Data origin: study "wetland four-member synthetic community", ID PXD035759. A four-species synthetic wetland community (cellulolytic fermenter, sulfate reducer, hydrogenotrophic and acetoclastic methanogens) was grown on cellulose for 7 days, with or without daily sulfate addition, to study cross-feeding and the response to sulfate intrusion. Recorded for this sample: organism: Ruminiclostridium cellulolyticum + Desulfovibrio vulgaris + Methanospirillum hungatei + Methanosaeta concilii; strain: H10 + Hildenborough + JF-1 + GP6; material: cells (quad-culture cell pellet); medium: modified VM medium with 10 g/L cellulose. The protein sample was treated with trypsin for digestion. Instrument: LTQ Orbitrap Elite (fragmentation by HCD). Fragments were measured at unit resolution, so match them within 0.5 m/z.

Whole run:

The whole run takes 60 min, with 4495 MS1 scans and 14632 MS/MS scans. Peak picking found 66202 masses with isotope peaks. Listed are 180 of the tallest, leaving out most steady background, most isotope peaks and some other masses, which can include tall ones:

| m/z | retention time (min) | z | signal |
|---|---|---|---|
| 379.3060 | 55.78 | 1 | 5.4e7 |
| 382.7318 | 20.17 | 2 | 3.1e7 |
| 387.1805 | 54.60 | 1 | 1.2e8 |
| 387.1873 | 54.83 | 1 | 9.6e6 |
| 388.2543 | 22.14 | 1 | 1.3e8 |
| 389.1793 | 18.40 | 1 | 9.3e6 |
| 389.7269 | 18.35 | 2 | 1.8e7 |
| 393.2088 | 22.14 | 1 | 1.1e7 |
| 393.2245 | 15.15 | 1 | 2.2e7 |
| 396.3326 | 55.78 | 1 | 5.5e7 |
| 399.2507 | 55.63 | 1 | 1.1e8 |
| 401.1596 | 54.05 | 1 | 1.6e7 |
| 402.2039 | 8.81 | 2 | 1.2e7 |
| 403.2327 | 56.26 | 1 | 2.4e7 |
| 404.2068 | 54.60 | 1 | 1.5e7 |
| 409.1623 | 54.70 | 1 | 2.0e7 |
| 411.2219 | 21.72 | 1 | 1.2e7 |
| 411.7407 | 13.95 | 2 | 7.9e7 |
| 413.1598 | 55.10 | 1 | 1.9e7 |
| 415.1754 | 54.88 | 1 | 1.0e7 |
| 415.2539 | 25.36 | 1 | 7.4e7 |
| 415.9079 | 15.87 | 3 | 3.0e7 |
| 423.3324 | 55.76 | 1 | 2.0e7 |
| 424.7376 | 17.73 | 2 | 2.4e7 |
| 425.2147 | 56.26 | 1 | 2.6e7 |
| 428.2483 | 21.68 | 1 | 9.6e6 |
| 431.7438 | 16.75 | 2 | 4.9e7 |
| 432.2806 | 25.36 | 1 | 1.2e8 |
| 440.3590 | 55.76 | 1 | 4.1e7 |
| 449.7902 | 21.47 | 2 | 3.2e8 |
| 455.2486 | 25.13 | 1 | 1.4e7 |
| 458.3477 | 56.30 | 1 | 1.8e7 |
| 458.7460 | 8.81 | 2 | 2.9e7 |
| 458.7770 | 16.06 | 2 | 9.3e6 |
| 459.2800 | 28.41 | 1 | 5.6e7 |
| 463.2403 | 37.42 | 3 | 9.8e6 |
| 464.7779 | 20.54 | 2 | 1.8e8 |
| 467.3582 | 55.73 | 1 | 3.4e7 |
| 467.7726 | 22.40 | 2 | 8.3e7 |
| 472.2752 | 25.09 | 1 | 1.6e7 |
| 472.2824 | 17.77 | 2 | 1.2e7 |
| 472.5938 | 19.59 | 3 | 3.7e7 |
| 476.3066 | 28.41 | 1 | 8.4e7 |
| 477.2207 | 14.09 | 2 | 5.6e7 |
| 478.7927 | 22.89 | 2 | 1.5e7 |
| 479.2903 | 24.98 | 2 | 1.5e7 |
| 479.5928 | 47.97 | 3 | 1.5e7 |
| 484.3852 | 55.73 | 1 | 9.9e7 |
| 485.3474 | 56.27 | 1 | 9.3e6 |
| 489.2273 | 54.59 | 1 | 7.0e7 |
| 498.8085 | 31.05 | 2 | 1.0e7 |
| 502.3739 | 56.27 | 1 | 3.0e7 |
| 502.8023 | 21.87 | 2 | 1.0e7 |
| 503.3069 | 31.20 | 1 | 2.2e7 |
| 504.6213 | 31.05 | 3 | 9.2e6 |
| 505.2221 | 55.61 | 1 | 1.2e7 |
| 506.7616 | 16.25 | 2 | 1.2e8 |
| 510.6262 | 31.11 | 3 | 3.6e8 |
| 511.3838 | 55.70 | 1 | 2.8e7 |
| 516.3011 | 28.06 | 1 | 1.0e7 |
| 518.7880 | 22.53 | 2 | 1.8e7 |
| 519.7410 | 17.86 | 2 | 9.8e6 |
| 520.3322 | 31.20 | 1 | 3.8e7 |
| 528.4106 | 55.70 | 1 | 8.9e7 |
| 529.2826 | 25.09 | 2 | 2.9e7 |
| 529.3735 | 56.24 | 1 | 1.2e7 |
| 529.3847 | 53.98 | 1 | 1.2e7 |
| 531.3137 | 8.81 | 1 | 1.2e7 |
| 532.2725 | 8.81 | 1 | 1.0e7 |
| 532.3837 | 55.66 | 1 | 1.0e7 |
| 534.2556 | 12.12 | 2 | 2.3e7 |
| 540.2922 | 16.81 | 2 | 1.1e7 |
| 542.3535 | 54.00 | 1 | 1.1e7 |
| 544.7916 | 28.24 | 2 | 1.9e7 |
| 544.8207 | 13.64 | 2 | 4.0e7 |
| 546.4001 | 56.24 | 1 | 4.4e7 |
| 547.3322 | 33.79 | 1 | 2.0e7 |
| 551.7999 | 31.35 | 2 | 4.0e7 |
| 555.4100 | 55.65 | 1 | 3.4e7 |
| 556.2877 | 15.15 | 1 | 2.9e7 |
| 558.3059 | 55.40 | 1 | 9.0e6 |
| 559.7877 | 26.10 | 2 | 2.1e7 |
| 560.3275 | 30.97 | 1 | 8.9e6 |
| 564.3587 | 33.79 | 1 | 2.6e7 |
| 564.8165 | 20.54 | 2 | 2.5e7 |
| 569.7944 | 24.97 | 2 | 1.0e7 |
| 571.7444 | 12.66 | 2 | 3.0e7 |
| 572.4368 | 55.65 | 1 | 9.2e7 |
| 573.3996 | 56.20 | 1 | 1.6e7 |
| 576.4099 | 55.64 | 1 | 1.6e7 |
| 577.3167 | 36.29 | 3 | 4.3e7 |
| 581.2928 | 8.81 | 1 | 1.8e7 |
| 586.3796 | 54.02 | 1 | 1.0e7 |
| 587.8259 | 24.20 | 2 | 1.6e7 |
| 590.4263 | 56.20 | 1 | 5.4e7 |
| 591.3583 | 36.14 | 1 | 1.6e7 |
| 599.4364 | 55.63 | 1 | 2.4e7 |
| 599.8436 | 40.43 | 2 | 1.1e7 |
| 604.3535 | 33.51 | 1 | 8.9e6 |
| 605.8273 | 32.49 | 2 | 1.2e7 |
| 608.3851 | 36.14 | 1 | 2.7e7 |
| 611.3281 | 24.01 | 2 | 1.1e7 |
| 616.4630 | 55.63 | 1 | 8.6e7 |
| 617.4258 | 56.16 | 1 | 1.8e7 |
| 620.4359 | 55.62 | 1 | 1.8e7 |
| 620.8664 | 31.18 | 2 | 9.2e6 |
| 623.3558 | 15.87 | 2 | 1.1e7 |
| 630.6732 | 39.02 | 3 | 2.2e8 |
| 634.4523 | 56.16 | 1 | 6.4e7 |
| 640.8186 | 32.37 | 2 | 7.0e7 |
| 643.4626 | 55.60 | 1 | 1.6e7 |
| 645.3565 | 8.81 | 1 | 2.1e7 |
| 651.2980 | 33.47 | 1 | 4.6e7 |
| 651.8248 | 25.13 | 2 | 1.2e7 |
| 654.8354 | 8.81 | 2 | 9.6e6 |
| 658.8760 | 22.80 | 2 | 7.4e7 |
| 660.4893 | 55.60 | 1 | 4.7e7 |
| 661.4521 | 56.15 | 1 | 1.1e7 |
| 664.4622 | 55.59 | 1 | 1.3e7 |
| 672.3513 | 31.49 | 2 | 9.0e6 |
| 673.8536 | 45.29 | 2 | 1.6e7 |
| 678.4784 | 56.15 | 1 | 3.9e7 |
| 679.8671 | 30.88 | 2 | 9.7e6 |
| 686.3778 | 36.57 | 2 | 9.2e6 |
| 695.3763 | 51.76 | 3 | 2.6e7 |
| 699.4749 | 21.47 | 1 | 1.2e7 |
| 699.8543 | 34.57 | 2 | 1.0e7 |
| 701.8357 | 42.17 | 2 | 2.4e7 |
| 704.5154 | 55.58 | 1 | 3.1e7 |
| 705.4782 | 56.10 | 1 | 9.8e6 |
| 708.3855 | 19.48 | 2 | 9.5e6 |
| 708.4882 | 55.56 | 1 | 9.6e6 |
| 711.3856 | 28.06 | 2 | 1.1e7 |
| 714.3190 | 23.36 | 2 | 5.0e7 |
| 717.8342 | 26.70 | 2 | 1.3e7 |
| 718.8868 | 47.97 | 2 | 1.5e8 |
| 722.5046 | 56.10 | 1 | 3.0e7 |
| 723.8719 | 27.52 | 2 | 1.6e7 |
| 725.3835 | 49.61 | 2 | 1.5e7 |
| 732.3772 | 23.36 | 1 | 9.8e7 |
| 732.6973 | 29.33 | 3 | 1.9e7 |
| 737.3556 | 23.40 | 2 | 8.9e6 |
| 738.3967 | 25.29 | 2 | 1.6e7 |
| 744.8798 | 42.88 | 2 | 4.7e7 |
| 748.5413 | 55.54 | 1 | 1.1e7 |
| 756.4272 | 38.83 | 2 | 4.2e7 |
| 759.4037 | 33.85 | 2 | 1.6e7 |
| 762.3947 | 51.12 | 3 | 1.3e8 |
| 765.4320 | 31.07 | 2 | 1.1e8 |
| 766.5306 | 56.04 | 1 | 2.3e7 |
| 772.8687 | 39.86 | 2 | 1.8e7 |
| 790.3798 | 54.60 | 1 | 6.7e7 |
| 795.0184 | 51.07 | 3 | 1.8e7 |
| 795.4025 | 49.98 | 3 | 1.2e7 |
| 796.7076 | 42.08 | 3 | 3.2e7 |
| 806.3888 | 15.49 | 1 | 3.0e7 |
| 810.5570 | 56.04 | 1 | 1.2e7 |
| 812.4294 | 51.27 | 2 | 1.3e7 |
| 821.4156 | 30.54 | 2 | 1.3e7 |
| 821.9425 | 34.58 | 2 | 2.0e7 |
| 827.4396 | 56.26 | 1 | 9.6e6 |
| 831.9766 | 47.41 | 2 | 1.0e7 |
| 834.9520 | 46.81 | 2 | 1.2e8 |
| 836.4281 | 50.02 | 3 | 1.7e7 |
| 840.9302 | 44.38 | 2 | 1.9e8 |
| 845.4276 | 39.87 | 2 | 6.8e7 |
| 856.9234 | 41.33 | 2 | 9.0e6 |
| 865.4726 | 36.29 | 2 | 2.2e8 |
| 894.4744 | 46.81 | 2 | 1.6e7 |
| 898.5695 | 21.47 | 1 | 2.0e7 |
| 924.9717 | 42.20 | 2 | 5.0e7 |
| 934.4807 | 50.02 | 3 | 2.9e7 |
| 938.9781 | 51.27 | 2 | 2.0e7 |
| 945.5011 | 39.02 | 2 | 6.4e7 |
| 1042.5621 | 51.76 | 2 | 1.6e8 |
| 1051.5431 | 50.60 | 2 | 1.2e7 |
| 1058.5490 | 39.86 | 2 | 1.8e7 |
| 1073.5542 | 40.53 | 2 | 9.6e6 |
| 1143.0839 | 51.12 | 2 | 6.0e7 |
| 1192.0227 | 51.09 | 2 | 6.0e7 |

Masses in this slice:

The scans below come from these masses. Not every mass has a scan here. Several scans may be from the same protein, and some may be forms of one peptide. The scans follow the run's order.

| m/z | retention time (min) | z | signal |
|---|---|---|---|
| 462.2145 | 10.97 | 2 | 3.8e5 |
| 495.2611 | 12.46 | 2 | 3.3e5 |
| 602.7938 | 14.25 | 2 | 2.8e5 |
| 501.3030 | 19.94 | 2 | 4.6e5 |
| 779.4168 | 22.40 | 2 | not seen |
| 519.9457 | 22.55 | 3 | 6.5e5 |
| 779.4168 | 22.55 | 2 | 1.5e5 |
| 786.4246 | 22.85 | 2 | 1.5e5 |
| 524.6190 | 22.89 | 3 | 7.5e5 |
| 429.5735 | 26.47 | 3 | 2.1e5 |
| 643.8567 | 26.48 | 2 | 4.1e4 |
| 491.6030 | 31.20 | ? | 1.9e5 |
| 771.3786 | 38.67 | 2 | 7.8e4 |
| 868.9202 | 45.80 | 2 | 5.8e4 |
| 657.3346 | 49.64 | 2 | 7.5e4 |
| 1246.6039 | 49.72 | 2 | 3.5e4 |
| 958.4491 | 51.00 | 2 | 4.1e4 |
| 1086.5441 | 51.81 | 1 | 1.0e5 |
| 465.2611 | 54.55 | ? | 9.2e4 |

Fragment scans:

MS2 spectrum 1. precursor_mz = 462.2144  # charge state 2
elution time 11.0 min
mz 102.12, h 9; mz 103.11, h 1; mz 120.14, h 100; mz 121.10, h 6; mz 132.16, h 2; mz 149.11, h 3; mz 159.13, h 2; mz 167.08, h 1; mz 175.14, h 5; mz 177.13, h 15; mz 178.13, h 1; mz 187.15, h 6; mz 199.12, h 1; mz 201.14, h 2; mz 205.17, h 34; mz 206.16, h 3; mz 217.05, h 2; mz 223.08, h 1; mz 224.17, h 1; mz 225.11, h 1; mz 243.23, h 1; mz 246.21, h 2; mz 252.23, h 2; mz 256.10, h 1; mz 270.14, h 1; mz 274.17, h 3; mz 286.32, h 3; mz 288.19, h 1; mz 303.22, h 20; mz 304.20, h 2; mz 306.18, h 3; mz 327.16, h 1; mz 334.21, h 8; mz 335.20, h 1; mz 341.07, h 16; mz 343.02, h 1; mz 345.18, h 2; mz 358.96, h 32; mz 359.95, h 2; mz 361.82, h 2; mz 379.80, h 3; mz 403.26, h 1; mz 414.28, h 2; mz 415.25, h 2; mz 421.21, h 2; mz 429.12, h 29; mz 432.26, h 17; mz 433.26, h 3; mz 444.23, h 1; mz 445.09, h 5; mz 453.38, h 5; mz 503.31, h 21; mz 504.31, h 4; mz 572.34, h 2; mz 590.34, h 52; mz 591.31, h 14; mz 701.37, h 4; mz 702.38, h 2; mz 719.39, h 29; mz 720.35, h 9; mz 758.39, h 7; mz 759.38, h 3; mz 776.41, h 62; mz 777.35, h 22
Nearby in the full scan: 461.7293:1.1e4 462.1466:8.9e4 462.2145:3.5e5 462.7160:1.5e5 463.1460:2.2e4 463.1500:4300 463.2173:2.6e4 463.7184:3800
Ion assignments: y(1) +R = 175.14, y(3) +GA = 303.22, y(4) +E = 432.26, y(5) +A = 503.31, y(5)++ = 252.23, y(6) +S = 590.34, y(7) +E = 719.39, y(8) +G = 776.41, b(2) +FG = 205.17, b(3) +E = 334.21, y(4)-H2O = 414.28, y(6)-H2O = 572.34, y(7)-H2O = 701.37, y(8)-H2O = 758.39, b(2)-H2O = 187.15, a(2) = 177.13, a(3) = 306.18, precursor-H2O++ = 453.38, y(4) isotope = 433.26, y(5) isotope = 504.31, y(6) isotope = 591.31, y(7) isotope = 720.35, y(8) isotope = 777.35
Call: FGESAEGAR
How sure: almost certain
Not ruled out: nothing close
Source protein: Fibronectin type III domain protein (Ccel_0648, B8I7A5)

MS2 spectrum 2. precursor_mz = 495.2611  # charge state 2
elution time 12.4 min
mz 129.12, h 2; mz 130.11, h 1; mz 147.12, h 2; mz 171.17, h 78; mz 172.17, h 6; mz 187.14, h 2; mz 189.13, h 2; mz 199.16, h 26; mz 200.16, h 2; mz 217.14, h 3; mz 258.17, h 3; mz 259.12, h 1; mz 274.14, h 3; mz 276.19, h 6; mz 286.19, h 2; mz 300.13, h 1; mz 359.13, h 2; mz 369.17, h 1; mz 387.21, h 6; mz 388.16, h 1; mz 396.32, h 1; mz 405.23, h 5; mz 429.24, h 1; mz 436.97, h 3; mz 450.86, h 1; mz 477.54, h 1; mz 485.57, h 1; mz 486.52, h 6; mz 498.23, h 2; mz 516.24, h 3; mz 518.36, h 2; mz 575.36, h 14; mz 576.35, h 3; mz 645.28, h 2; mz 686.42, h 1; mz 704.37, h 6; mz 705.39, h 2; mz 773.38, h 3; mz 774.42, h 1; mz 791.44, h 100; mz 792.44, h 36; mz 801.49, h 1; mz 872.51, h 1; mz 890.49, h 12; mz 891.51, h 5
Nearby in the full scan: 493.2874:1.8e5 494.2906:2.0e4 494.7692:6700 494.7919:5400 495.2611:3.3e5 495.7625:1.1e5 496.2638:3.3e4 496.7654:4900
Ion assignments: y(1) +K = 147.12, y(2) +E = 276.19, y(3) +E = 405.23, y(5) +GL = 575.36, y(6) +E = 704.37, y(7) +S = 791.44, y(8) +V = 890.49, b(2) +VV = 199.16, y(1)-H2O = 129.12, y(7)-H2O = 773.38, a(2) = 171.17, precursor-H2O++ = 486.52, y(5) isotope = 576.35, y(6) isotope = 705.39, y(7) isotope = 792.44, y(8) isotope = 891.51
Call: VVSEGLEEK
How sure: almost certain
Not ruled out: nothing close
Source protein: 37kDa nucleoid-associated protein (Ccel_3208, B8I0U2)

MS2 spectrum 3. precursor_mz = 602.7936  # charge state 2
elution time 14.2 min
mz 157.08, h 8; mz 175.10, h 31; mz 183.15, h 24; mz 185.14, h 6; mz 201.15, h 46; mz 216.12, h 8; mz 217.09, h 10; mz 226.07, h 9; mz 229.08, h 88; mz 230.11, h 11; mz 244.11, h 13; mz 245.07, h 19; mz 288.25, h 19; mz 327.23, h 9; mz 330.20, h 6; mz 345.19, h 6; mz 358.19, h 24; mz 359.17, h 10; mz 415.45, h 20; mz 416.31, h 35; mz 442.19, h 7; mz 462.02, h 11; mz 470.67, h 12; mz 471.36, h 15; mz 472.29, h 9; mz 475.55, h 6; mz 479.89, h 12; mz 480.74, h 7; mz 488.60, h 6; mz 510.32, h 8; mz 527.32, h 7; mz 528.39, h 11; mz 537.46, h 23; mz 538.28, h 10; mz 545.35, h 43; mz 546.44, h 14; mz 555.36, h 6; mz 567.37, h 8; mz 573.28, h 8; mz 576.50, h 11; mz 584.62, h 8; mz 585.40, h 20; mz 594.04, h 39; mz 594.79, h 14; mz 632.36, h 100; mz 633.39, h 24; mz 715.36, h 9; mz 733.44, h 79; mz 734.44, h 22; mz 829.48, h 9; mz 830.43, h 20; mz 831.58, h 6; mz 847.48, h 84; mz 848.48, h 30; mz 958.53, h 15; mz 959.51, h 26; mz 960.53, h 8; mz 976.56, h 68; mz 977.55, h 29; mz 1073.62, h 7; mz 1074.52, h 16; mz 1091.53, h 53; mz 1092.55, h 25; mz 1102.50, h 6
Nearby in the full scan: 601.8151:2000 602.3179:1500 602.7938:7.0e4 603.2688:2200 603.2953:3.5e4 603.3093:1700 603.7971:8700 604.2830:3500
Ion assignments: y(1) +R = 175.10, y(2) +I = 288.25, y(3) +Q = 416.31, y(4) +E = 545.35, y(5) +S = 632.36, y(6) +T = 733.44, y(7) +N = 847.48, y(8) +E = 976.56, y(9) +D = 1091.53, b(2) +LD = 229.08, b(3) +E = 358.19, b(4) +N = 472.29, b(5) +T = 573.28, y(1)-H2O = 157.08, y(4)-H2O = 527.32, y(4)-NH3 = 528.39, y(6)-H2O = 715.36, y(7)-H2O = 829.48, y(7)-NH3 = 830.43, y(8)-H2O = 958.53, y(8)-NH3 = 959.51, y(9)-H2O = 1073.62, y(9)-NH3 = 1074.52, b(5)-H2O = 555.36, a(2) = 201.15, a(3) = 330.20, precursor-H2O++ = 594.04, y(5) isotope = 633.39, y(6) isotope = 734.44, y(7)-NH3 isotope = 831.58, y(7) isotope = 848.48, y(8)-NH3 isotope = 960.53, y(8) isotope = 977.55, y(9) isotope = 1092.55
Call: LDENTSEQIR
How sure: almost certain
Not ruled out: nothing close
Source protein: Biosynthetic arginine decarboxylase (speA, B8HZX7)

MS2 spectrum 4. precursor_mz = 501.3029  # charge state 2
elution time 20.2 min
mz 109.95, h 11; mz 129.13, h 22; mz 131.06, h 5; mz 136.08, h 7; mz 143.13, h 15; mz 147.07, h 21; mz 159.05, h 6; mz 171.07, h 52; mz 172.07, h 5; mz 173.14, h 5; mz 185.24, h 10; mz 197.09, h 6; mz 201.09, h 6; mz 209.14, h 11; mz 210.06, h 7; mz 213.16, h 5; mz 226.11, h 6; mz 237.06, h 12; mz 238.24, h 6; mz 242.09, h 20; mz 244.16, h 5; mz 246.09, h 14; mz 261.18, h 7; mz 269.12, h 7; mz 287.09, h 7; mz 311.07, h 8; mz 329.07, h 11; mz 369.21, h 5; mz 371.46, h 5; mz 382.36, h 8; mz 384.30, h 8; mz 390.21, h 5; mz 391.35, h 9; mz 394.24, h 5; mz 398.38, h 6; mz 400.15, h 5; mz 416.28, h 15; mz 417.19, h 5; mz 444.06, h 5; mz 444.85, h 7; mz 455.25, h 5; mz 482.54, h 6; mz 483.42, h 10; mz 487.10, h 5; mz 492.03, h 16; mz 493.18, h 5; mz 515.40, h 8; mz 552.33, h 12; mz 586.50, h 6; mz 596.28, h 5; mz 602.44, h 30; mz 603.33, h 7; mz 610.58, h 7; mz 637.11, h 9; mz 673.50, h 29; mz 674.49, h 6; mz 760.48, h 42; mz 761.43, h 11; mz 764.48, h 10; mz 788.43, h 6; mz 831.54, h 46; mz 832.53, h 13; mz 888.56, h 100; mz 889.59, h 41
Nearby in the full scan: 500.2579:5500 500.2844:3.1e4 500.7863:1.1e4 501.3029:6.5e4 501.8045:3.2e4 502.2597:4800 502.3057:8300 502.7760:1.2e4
Ion assignments: y(1) +K = 147.07, y(2) +V = 246.09, y(4) +GI = 416.28, y(5) +V = 515.40, y(6) +S = 602.44, y(7) +A = 673.50, y(8) +S = 760.48, y(9) +A = 831.54, y(10) +G = 888.56, y(10)++ = 444.85, b(2) +IG = 171.07, b(3) +A = 242.09, b(4) +S = 329.07, b(5) +A = 400.15, b(6) +S = 487.10, b(7) +V = 586.50, y(1)-H2O = 129.13, b(4)-H2O = 311.07, a(2) = 143.13, y(4) isotope = 417.19, y(6) isotope = 603.33, y(7) isotope = 674.49, y(8) isotope = 761.43, y(9) isotope = 832.53, y(10) isotope = 889.59
Call: IGASASVGIVK
How sure: almost certain
Not ruled out: nothing close
Source protein: Deoxyribose-phosphate aldolase (deoC, B8I9D0)

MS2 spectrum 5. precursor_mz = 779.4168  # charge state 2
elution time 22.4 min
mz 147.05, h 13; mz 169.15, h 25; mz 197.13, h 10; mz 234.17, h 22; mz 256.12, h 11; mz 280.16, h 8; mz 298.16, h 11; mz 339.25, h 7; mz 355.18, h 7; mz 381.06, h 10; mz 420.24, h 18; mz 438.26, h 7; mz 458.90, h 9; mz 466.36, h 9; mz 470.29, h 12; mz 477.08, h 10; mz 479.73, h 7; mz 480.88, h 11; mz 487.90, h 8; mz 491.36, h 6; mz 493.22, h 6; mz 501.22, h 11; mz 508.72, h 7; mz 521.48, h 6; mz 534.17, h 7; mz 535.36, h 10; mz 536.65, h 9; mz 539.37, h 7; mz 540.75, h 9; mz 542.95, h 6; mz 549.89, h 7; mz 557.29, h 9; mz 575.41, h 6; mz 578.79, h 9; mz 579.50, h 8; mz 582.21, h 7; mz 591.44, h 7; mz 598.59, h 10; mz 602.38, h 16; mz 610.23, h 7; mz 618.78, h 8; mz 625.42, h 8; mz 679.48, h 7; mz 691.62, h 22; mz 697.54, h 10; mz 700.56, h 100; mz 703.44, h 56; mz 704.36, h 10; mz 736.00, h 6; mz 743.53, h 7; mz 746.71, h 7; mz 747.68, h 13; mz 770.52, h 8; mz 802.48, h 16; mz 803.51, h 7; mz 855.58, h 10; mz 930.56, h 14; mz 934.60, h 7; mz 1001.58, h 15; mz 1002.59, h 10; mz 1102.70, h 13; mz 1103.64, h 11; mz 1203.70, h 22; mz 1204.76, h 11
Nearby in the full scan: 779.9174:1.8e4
Ion assignments: y(1) +K = 147.05, y(2) +S = 234.17, y(3) +W = 420.24, y(4) +D = 535.36, y(6) +PA = 703.44, y(7) +V = 802.48, y(8) +K = 930.56, y(9) +A = 1001.58, y(10) +T = 1102.70, y(11) +T = 1203.70, y(11)++ = 602.38, y(13)++ +PV = 700.56, y(14)++ +A = 736.00, b(3) +SAP = 256.12, b(4) +V = 355.18, b(6) +TT = 557.29, b(9) +AKV = 855.58, y(10)-H2O++ = 542.95, y(13)-H2O++ = 691.62, b(5)-H2O = 438.26, b(6)-H2O = 539.37, b(7)-H2O = 610.23, b(10)-H2O = 934.60, precursor-H2O++ = 770.52, y(6) isotope = 704.36, y(7) isotope = 803.51, y(9) isotope = 1002.59, y(10) isotope = 1103.64, y(11) isotope = 1204.76
Call: SAPVTTAKVPADWSK
How sure: almost certain
Not ruled out: nothing close
Source protein: Fibronectin type III domain protein (Ccel_0648, B8I7A5)

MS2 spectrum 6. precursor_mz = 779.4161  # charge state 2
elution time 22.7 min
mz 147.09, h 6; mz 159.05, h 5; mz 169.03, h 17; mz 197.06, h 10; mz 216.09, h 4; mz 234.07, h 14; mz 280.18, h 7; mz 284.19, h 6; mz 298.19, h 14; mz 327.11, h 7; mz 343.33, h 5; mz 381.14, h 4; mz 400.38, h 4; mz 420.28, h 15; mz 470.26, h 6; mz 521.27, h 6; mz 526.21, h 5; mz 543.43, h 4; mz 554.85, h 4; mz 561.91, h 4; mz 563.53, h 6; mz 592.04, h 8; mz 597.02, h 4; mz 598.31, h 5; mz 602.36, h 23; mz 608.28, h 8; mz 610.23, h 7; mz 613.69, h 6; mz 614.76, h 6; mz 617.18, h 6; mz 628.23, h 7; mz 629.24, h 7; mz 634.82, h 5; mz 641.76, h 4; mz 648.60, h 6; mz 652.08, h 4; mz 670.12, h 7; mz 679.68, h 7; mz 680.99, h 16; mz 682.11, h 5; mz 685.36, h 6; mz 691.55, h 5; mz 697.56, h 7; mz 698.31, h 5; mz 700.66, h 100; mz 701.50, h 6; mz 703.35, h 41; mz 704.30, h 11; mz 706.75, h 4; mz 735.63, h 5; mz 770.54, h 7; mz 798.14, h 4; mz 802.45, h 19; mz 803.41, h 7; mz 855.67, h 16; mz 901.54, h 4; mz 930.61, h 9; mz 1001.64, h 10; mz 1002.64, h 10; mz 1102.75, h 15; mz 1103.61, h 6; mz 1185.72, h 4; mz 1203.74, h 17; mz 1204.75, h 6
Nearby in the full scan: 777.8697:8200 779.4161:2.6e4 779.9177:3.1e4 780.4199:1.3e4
Same precursor as scan 5 and at about the same time. Shared peaks include scan 5's y(6), y(7), y(8), y(9), y(10), y(11), y(11)++ and y(13)++.
Ion assignments: y(1) +K = 147.09, y(2) +S = 234.07, y(3) +W = 420.28, y(6) +PAD = 703.35, y(7) +V = 802.45, y(8) +K = 930.61, y(9) +A = 1001.64, y(10) +T = 1102.75, y(11) +T = 1203.74, y(11)++ = 602.36, y(12)++ +V = 652.08, y(13)++ +P = 700.66, b(9) = 855.67, y(6)-H2O = 685.36, y(11)-H2O = 1185.72, precursor-H2O++ = 770.54, y(6) isotope = 704.30, y(7) isotope = 803.41, y(10) isotope = 1103.61, y(11) isotope = 1204.75
Call: SAPVTTAKVPADWSK
How sure: almost certain
Not ruled out: nothing close
Source protein: Fibronectin type III domain protein (Ccel_0648, B8I7A5)

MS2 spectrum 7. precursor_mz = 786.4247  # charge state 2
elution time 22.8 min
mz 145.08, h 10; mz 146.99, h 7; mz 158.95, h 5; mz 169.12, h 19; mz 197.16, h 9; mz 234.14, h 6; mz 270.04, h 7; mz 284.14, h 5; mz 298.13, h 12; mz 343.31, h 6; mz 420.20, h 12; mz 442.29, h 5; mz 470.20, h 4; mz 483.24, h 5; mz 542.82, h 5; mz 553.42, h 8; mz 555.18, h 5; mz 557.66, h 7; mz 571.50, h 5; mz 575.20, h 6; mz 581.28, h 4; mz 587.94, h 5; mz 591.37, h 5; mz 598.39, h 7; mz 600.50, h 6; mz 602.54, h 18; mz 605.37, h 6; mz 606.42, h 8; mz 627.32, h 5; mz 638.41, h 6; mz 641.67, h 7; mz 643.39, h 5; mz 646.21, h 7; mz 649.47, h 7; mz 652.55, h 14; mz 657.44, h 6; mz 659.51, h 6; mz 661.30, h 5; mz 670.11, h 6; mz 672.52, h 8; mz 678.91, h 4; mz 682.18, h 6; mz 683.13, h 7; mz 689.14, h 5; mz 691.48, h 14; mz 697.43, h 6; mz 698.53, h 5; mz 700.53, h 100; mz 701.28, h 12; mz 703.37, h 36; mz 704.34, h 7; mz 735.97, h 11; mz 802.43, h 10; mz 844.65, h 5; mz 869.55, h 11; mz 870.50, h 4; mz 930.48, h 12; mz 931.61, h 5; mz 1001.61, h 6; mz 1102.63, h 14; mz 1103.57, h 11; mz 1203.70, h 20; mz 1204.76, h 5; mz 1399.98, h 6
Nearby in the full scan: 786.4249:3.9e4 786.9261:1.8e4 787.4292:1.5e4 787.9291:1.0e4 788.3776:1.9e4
Ion assignments: y(1) +K = 146.99, y(2) +S = 234.14, y(3) +W = 420.20, y(5) +AD = 606.42, y(6) +P = 703.37, y(7) +V = 802.43, y(8) +K = 930.48, y(9) +A = 1001.61, y(10) +T = 1102.63, y(11) +T = 1203.70, y(11)++ = 602.54, y(13)++ +PV = 700.53, y(14)++ +A = 735.97, b(3) +TAP = 270.04, b(5) +VT = 470.20, b(9) = 869.55, y(13)-H2O++ = 691.48, b(6)-H2O = 553.42, a(2) = 145.08, a(5) = 442.29, y(6) isotope = 704.34, b(9) isotope = 870.50, y(8) isotope = 931.61, y(10) isotope = 1103.57, y(11) isotope = 1204.76
Call: TAPVTTAKVPADWSK
How sure: almost certain
Not ruled out: nothing close
Source protein: Fibronectin type III domain protein (Ccel_0648, B8I7A5)

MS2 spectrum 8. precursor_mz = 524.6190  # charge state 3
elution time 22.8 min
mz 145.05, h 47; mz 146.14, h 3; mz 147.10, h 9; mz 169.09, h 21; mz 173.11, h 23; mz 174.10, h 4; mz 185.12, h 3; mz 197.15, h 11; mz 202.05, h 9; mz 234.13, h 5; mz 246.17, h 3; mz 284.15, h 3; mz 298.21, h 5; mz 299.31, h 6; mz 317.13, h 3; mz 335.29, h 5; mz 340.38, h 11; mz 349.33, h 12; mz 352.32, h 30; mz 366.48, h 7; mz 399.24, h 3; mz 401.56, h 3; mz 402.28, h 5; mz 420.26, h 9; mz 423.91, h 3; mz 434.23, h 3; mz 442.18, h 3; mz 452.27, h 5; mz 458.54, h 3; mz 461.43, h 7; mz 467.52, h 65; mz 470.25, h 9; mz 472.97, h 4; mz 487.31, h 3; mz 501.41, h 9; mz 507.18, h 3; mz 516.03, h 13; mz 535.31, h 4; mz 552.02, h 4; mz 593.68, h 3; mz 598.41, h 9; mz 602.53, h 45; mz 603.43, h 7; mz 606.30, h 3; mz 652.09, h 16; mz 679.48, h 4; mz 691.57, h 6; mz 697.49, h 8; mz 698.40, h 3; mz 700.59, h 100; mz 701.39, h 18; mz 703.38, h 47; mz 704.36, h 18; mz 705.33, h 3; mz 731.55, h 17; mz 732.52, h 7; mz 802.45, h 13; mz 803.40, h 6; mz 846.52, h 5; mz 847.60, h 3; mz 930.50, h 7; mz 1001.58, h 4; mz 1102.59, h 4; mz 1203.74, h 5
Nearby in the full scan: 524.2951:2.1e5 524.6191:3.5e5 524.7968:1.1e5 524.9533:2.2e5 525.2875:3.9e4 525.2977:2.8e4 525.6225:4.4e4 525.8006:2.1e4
Same neutral mass as scan 7, at another charge and at about the same time. The peaks in common include scan 7's y(6), y(7), y(8), y(9), y(10), y(11), y(11)++ and y(13)++.
Ion assignments: y(1) +K = 147.10, y(2) +S = 234.13, y(3) +W = 420.26, y(4) +D = 535.31, y(5) +A = 606.30, y(6) +P = 703.38, y(6)++ = 352.32, y(7) +V = 802.45, y(8) +K = 930.50, y(9) +A = 1001.58, y(9)++ = 501.41, y(10) +T = 1102.59, y(10)++ = 552.02, y(11) +T = 1203.74, y(11)++ = 602.53, y(12)++ +V = 652.09, y(13)++ +P = 700.59, y(13)+++ = 467.52, b(2) +TA = 173.11, b(5) +PVT = 470.25, b(5)-H2O = 452.27, a(2) = 145.05, y(6) isotope = 704.36, y(7) isotope = 803.40
Call: TAPVTTAKVPADWSK
How sure: almost certain
Not ruled out: nothing close
Source protein: Fibronectin type III domain protein (Ccel_0648, B8I7A5)

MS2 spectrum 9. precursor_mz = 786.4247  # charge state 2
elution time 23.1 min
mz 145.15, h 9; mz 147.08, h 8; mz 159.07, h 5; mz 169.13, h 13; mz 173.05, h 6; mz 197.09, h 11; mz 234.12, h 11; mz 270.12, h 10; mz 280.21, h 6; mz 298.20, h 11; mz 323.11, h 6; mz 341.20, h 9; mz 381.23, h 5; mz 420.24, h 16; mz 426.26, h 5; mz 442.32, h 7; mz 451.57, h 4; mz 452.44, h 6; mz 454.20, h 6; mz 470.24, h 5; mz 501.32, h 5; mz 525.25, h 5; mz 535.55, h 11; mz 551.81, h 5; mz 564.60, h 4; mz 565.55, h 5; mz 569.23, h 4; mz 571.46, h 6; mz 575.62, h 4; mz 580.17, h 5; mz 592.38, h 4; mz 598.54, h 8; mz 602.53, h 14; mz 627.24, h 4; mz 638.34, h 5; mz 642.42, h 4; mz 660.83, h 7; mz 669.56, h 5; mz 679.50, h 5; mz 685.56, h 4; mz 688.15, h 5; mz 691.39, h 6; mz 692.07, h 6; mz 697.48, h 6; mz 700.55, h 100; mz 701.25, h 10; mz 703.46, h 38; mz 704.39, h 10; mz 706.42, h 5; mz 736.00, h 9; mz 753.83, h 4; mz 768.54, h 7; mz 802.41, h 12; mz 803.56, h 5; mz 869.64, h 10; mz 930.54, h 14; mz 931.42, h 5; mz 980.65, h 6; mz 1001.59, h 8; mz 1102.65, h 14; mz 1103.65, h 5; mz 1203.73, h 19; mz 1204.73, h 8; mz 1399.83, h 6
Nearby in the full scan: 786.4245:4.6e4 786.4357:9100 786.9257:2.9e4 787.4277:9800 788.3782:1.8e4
Same precursor as scan 7 and at about the same time. Recurring here: that scan's y(7), y(8), y(9), y(10), y(11), y(11)++, y(13)++ and y(14)++.
Ion assignments: y(1) +K = 147.08, y(2) +S = 234.12, y(3) +W = 420.24, y(4) +D = 535.55, y(6) +PA = 703.46, y(7) +V = 802.41, y(8) +K = 930.54, y(9) +A = 1001.59, y(9)++ = 501.32, y(10) +T = 1102.65, y(10)++ = 551.81, y(11) +T = 1203.73, y(11)++ = 602.53, y(13) +PV = 1399.83, y(13)++ = 700.55, y(14)++ +A = 736.00, b(2) +TA = 173.05, b(3) +P = 270.12, b(5) +VT = 470.24, b(6) +T = 571.46, b(7) +A = 642.42, b(9) +KV = 869.64, b(5)-H2O = 452.44, a(2) = 145.15, a(4) = 341.20, a(5) = 442.32, imm. W = 159.07, y(6) isotope = 704.39, y(7) isotope = 803.56, y(8) isotope = 931.42, y(10) isotope = 1103.65, y(11) isotope = 1204.73
Call: TAPVTTAKVPADWSK
How sure: almost certain
Not ruled out: nothing close
Source protein: Fibronectin type III domain protein (Ccel_0648, B8I7A5)

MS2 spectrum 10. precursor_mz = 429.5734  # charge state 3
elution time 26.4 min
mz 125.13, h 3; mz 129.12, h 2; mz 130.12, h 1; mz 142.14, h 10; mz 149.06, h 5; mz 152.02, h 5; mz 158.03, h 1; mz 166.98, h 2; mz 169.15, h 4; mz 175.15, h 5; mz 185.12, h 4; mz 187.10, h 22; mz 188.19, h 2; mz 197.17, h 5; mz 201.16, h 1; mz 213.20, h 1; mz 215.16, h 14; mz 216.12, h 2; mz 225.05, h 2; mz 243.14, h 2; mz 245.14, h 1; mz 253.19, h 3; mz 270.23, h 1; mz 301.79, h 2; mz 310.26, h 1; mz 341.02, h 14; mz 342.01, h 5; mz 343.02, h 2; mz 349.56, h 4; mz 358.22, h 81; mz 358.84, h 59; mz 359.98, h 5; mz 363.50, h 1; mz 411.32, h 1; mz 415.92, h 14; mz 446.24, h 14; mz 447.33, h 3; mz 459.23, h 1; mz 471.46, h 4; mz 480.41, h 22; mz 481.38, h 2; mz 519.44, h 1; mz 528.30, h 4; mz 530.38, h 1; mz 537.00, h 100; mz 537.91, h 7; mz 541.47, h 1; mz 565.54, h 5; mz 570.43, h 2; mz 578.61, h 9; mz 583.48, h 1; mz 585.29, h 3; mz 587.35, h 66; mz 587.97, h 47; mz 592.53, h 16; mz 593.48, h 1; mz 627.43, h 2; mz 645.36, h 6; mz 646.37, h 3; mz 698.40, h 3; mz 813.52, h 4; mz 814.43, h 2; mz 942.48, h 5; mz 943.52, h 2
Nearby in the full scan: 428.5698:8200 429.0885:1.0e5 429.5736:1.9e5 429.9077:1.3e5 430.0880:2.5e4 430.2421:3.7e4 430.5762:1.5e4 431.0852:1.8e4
Ion assignments: y(1) +R = 175.15, y(4) +PSS = 446.24, y(6)++ +IR = 358.22, y(7)++ +D = 415.92, y(8)++ +E = 480.41, y(9)++ +L = 537.00, y(10)++ +T = 587.35, b(2) +LT = 215.16, y(5)-NH3 = 585.29, y(6)-NH3 = 698.40, y(8)-NH3 = 942.48, y(10)-H2O++ = 578.61, b(2)-H2O = 197.17, a(2) = 187.10, y(4) isotope = 447.33, y(8)-NH3 isotope = 943.52
Call: LTLEDIRPSSR
How sure: almost certain
Not ruled out: nothing close
Source protein: ABC transporter related (Ccel_1367, B8I1C3)

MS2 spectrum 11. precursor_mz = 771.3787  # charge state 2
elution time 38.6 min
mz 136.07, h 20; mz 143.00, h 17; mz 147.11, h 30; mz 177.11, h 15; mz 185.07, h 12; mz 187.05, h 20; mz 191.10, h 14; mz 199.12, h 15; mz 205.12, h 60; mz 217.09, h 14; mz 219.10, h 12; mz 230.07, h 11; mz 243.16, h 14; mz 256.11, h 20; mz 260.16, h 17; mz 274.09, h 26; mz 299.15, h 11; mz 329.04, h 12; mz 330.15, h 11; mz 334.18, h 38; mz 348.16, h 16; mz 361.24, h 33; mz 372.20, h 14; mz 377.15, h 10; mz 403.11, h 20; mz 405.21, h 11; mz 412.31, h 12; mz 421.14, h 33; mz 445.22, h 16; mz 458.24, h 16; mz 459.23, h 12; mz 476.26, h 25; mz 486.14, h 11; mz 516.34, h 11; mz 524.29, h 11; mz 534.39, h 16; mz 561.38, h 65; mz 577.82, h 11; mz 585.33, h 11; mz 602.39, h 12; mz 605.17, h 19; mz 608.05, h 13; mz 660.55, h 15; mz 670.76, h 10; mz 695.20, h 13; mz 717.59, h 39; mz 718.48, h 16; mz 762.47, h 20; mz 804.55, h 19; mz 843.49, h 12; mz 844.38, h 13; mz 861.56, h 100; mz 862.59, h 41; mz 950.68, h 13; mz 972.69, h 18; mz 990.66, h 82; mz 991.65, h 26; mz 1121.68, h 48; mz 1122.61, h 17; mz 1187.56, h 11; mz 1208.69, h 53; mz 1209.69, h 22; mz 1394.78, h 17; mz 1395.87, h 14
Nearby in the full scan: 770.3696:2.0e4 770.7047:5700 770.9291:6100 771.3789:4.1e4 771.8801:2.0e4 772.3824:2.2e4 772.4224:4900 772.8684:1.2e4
Ion assignments: y(1) +K = 147.11, y(2) +L = 260.16, y(3) +T = 361.24, y(5) +SL = 561.38, y(6) +V = 660.55, y(7) +G = 717.59, y(8) +S = 804.55, y(9) +G = 861.56, y(10) +E = 990.66, y(11) +M = 1121.68, y(12) +S = 1208.69, y(12)++ = 605.17, y(14) +GE = 1394.78, b(2) +FG = 205.12, b(3) +E = 334.18, b(4) +S = 421.14, b(2)-H2O = 187.05, a(2) = 177.11, a(5) = 524.29, y(8)++ or b(4)-H2O = 403.11, precursor-H2O++ = 762.47, y(7) isotope = 718.48, y(9) isotope = 862.59, y(10) isotope = 991.65, y(11) isotope = 1122.61, y(12) isotope = 1209.69, y(14) isotope = 1395.87
Call: FGESMEGSGVSLTLK
How sure: almost certain
Not ruled out: nothing close
Source protein: Fibronectin type III domain protein (Ccel_0648, B8I7A5)

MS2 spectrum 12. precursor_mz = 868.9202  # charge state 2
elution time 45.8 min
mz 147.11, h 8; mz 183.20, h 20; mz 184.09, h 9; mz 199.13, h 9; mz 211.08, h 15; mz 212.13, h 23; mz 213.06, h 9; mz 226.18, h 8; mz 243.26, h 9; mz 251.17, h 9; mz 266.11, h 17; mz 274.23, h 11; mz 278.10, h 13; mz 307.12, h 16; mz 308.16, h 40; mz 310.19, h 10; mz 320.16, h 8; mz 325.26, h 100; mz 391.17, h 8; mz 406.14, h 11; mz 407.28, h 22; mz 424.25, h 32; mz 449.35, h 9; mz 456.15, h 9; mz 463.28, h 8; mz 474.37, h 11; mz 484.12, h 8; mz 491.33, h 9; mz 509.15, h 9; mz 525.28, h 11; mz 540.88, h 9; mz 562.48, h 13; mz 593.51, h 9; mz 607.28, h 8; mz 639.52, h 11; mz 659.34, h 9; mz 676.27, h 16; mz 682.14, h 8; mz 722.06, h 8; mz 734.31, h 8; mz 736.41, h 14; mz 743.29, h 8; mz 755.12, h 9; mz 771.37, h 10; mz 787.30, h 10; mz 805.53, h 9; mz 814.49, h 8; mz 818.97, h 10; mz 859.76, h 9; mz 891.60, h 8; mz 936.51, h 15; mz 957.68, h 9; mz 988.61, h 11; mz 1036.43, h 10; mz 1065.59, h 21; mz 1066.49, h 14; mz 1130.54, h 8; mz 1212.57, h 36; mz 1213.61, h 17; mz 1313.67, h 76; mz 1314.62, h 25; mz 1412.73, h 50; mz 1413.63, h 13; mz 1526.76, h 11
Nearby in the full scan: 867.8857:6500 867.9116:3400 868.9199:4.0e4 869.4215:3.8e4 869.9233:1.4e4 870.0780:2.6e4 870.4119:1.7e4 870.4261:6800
Ion assignments: y(1) +K = 147.11, y(2) +M = 278.10, y(3) +I = 391.17, y(5) +GN = 562.48, y(6) +N = 676.27, y(7) +E = 805.53, y(8) +M = 936.51, y(9) +E = 1065.59, y(10) +F = 1212.57, y(11) +T = 1313.67, y(12) +V = 1412.73, b(2) +NP = 212.13, b(3) +I = 325.26, b(4) +V = 424.25, b(5) +T = 525.28, y(6)-NH3 = 659.34, b(3)-NH3 = 308.16, b(4)-NH3 = 407.28, y(9) isotope = 1066.49, y(10) isotope = 1213.61, y(11) isotope = 1314.62, y(12) isotope = 1413.63
Call: NPIVTFEMENGNIMK
How sure: almost certain
Not ruled out: nothing close
Source protein: Peptidyl-prolyl cis-trans isomerase (Ccel_1402, B8I1F8)

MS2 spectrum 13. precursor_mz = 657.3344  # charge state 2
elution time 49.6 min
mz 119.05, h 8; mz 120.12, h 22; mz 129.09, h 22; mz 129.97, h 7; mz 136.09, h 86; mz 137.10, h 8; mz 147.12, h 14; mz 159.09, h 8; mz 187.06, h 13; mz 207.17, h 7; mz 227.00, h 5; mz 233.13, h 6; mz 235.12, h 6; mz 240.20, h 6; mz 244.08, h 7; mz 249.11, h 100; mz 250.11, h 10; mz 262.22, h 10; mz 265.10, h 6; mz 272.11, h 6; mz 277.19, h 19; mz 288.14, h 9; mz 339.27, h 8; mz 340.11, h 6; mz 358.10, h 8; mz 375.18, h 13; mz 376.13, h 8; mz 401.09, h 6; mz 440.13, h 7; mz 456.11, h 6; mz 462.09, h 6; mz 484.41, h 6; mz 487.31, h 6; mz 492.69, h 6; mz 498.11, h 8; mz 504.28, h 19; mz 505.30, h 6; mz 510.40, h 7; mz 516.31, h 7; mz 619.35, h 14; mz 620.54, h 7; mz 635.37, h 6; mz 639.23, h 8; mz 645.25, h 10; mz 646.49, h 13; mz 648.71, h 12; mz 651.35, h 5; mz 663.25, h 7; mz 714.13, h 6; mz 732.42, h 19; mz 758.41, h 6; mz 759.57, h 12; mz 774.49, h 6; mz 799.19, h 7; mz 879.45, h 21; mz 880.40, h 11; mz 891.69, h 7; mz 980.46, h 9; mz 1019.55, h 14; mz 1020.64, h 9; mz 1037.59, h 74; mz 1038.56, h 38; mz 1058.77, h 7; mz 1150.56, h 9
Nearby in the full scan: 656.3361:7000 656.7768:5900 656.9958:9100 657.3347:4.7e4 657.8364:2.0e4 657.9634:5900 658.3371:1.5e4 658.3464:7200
Ion assignments: y(1) +K = 147.12, y(2) +D = 262.22, y(3) +L = 375.18, y(4) +E = 504.28, y(5) +D = 619.35, y(6) +L = 732.42, y(7) +F = 879.45, y(8) +T = 980.46, y(9) +G = 1037.59, y(10) +I = 1150.56, b(2) +YI = 277.19, y(1)-H2O = 129.09, y(2)-H2O = 244.08, y(4)-NH3 = 487.31, y(9)-H2O = 1019.55, a(2) = 249.11, imm. F = 120.12, y(4) isotope = 505.30, y(5) isotope = 620.54, y(7) isotope = 880.40, y(9)-H2O isotope = 1020.64, y(9) isotope = 1038.56
Call: YIGTFLDELDK
How sure: almost certain
Not ruled out: nothing close
Source protein: Sulfatase (Ccel_0371, B8I5T9)

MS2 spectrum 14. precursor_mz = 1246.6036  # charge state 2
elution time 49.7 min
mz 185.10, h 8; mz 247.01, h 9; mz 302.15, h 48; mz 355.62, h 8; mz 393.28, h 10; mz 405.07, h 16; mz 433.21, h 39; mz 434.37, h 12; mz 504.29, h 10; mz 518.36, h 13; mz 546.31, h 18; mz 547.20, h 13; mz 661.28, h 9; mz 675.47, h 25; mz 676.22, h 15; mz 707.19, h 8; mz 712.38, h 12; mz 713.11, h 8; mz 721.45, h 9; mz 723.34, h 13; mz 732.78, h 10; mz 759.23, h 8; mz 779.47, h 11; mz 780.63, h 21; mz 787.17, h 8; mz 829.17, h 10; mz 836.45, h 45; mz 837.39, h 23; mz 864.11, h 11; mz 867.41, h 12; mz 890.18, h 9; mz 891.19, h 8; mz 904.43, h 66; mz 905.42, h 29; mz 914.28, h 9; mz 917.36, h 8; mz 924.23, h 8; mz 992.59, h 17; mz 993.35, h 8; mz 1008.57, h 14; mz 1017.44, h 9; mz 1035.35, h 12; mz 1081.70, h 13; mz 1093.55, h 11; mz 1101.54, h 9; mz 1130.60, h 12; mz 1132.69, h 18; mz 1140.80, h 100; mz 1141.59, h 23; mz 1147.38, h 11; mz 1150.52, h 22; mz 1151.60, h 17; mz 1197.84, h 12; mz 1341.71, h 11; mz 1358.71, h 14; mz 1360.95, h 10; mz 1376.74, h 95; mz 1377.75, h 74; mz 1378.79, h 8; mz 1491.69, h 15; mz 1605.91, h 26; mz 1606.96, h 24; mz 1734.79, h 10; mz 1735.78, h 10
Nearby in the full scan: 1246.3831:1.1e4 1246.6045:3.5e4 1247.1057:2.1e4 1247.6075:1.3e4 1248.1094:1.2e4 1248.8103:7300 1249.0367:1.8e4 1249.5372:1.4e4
Ion assignments: y(7) = 779.47, y(8) +G = 836.45, y(10) +GV = 992.59, y(11) +T = 1093.55, y(12) +G = 1150.52, y(14) +PE = 1376.74, y(15) +D = 1491.69, y(17) +GG = 1605.91, y(18) +Q[Deamidated] = 1734.79, y(23)++ = 1140.80, y(14)-H2O = 1358.71, a(2) = 185.10, y(8) isotope = 837.39, y(12) isotope = 1151.60, y(14) isotope = 1377.75, y(17) isotope = 1606.96, y(18) isotope = 1735.78
Call: VIPGFMIQ[Deamidated]GGDPEGTGVGGPDYSIK
How sure: more likely than not
Not ruled out: nothing close
Source protein: Peptidyl-prolyl cis-trans isomerase (Ccel_1402, B8I1F8), if the peptide is right

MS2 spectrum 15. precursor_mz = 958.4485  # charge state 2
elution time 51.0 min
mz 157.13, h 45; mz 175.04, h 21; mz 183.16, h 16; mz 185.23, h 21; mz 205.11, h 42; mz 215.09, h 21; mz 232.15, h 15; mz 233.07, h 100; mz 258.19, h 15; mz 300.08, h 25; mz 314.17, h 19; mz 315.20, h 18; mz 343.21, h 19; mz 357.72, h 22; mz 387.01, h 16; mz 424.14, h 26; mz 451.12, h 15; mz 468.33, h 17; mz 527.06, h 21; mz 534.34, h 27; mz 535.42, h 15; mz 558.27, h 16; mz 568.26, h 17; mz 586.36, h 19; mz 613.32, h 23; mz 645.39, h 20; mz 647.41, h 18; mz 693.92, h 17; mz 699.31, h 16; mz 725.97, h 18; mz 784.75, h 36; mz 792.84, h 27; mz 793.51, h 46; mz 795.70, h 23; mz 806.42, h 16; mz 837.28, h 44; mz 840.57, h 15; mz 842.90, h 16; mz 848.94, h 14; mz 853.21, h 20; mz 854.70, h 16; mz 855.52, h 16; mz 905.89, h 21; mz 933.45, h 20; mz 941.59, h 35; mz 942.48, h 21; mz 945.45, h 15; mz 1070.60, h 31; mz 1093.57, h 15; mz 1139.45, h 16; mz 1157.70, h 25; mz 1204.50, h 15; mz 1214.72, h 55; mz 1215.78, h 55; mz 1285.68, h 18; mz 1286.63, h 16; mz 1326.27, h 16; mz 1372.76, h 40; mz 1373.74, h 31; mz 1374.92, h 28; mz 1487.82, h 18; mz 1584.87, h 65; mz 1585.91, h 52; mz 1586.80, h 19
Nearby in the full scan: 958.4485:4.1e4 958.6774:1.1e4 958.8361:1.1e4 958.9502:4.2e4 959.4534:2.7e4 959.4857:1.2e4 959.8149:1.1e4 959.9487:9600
Ion assignments: no assignments
Call: not identified

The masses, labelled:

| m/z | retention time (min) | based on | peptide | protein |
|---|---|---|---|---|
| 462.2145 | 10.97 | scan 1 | FGESAEGAR | Fibronectin type III domain protein (B8I7A5) |
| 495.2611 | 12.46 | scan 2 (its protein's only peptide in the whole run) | VVSEGLEEK | 37kDa nucleoid-associated protein (B8I0U2) (rests on one peptide) |
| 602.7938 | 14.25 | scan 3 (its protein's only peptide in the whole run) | LDENTSEQIR | speA (rests on one peptide) |
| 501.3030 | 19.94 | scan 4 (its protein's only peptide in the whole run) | IGASASVGIVK | deoC (rests on one peptide) |
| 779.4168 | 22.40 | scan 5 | SAPVTTAKVPADWSK | Fibronectin type III domain protein (B8I7A5) |
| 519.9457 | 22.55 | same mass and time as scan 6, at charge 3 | SAPVTTAKVPADWSK | Fibronectin type III domain protein (B8I7A5) |
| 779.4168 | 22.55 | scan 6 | SAPVTTAKVPADWSK | Fibronectin type III domain protein (B8I7A5) |
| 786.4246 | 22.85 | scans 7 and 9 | TAPVTTAKVPADWSK | Fibronectin type III domain protein (B8I7A5) |
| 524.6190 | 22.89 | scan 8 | TAPVTTAKVPADWSK | Fibronectin type III domain protein (B8I7A5) |
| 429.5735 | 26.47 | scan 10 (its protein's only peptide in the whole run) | LTLEDIRPSSR | ABC transporter related (B8I1C3) (rests on one peptide) |
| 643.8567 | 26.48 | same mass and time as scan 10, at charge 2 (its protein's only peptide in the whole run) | LTLEDIRPSSR | ABC transporter related (B8I1C3) (rests on one peptide) |
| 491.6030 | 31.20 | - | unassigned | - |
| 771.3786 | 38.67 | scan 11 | FGESMEGSGVSLTLK | Fibronectin type III domain protein (B8I7A5) |
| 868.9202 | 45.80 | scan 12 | NPIVTFEMENGNIMK | Peptidyl-prolyl cis-trans isomerase (B8I1F8) |
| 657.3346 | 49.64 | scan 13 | YIGTFLDELDK | Sulfatase (B8I5T9) |
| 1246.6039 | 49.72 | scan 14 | VIPGFMIQ[Deamidated]GGDPEGTGVGGPDYSIK (uncertain) | Peptidyl-prolyl cis-trans isomerase (B8I1F8), if the peptide is right |
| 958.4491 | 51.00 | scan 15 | unassigned | - |
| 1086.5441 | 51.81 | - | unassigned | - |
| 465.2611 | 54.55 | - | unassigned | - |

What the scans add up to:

- Scans 1, 5, 6, 7, 8, 9 and 11: 4 peptides of Fibronectin type III domain protein (Ccel_0648, B8I7A5). These scans cover residues 286-294, 730-744, 1364-1378 and 1528-1542 of its 1795 residues.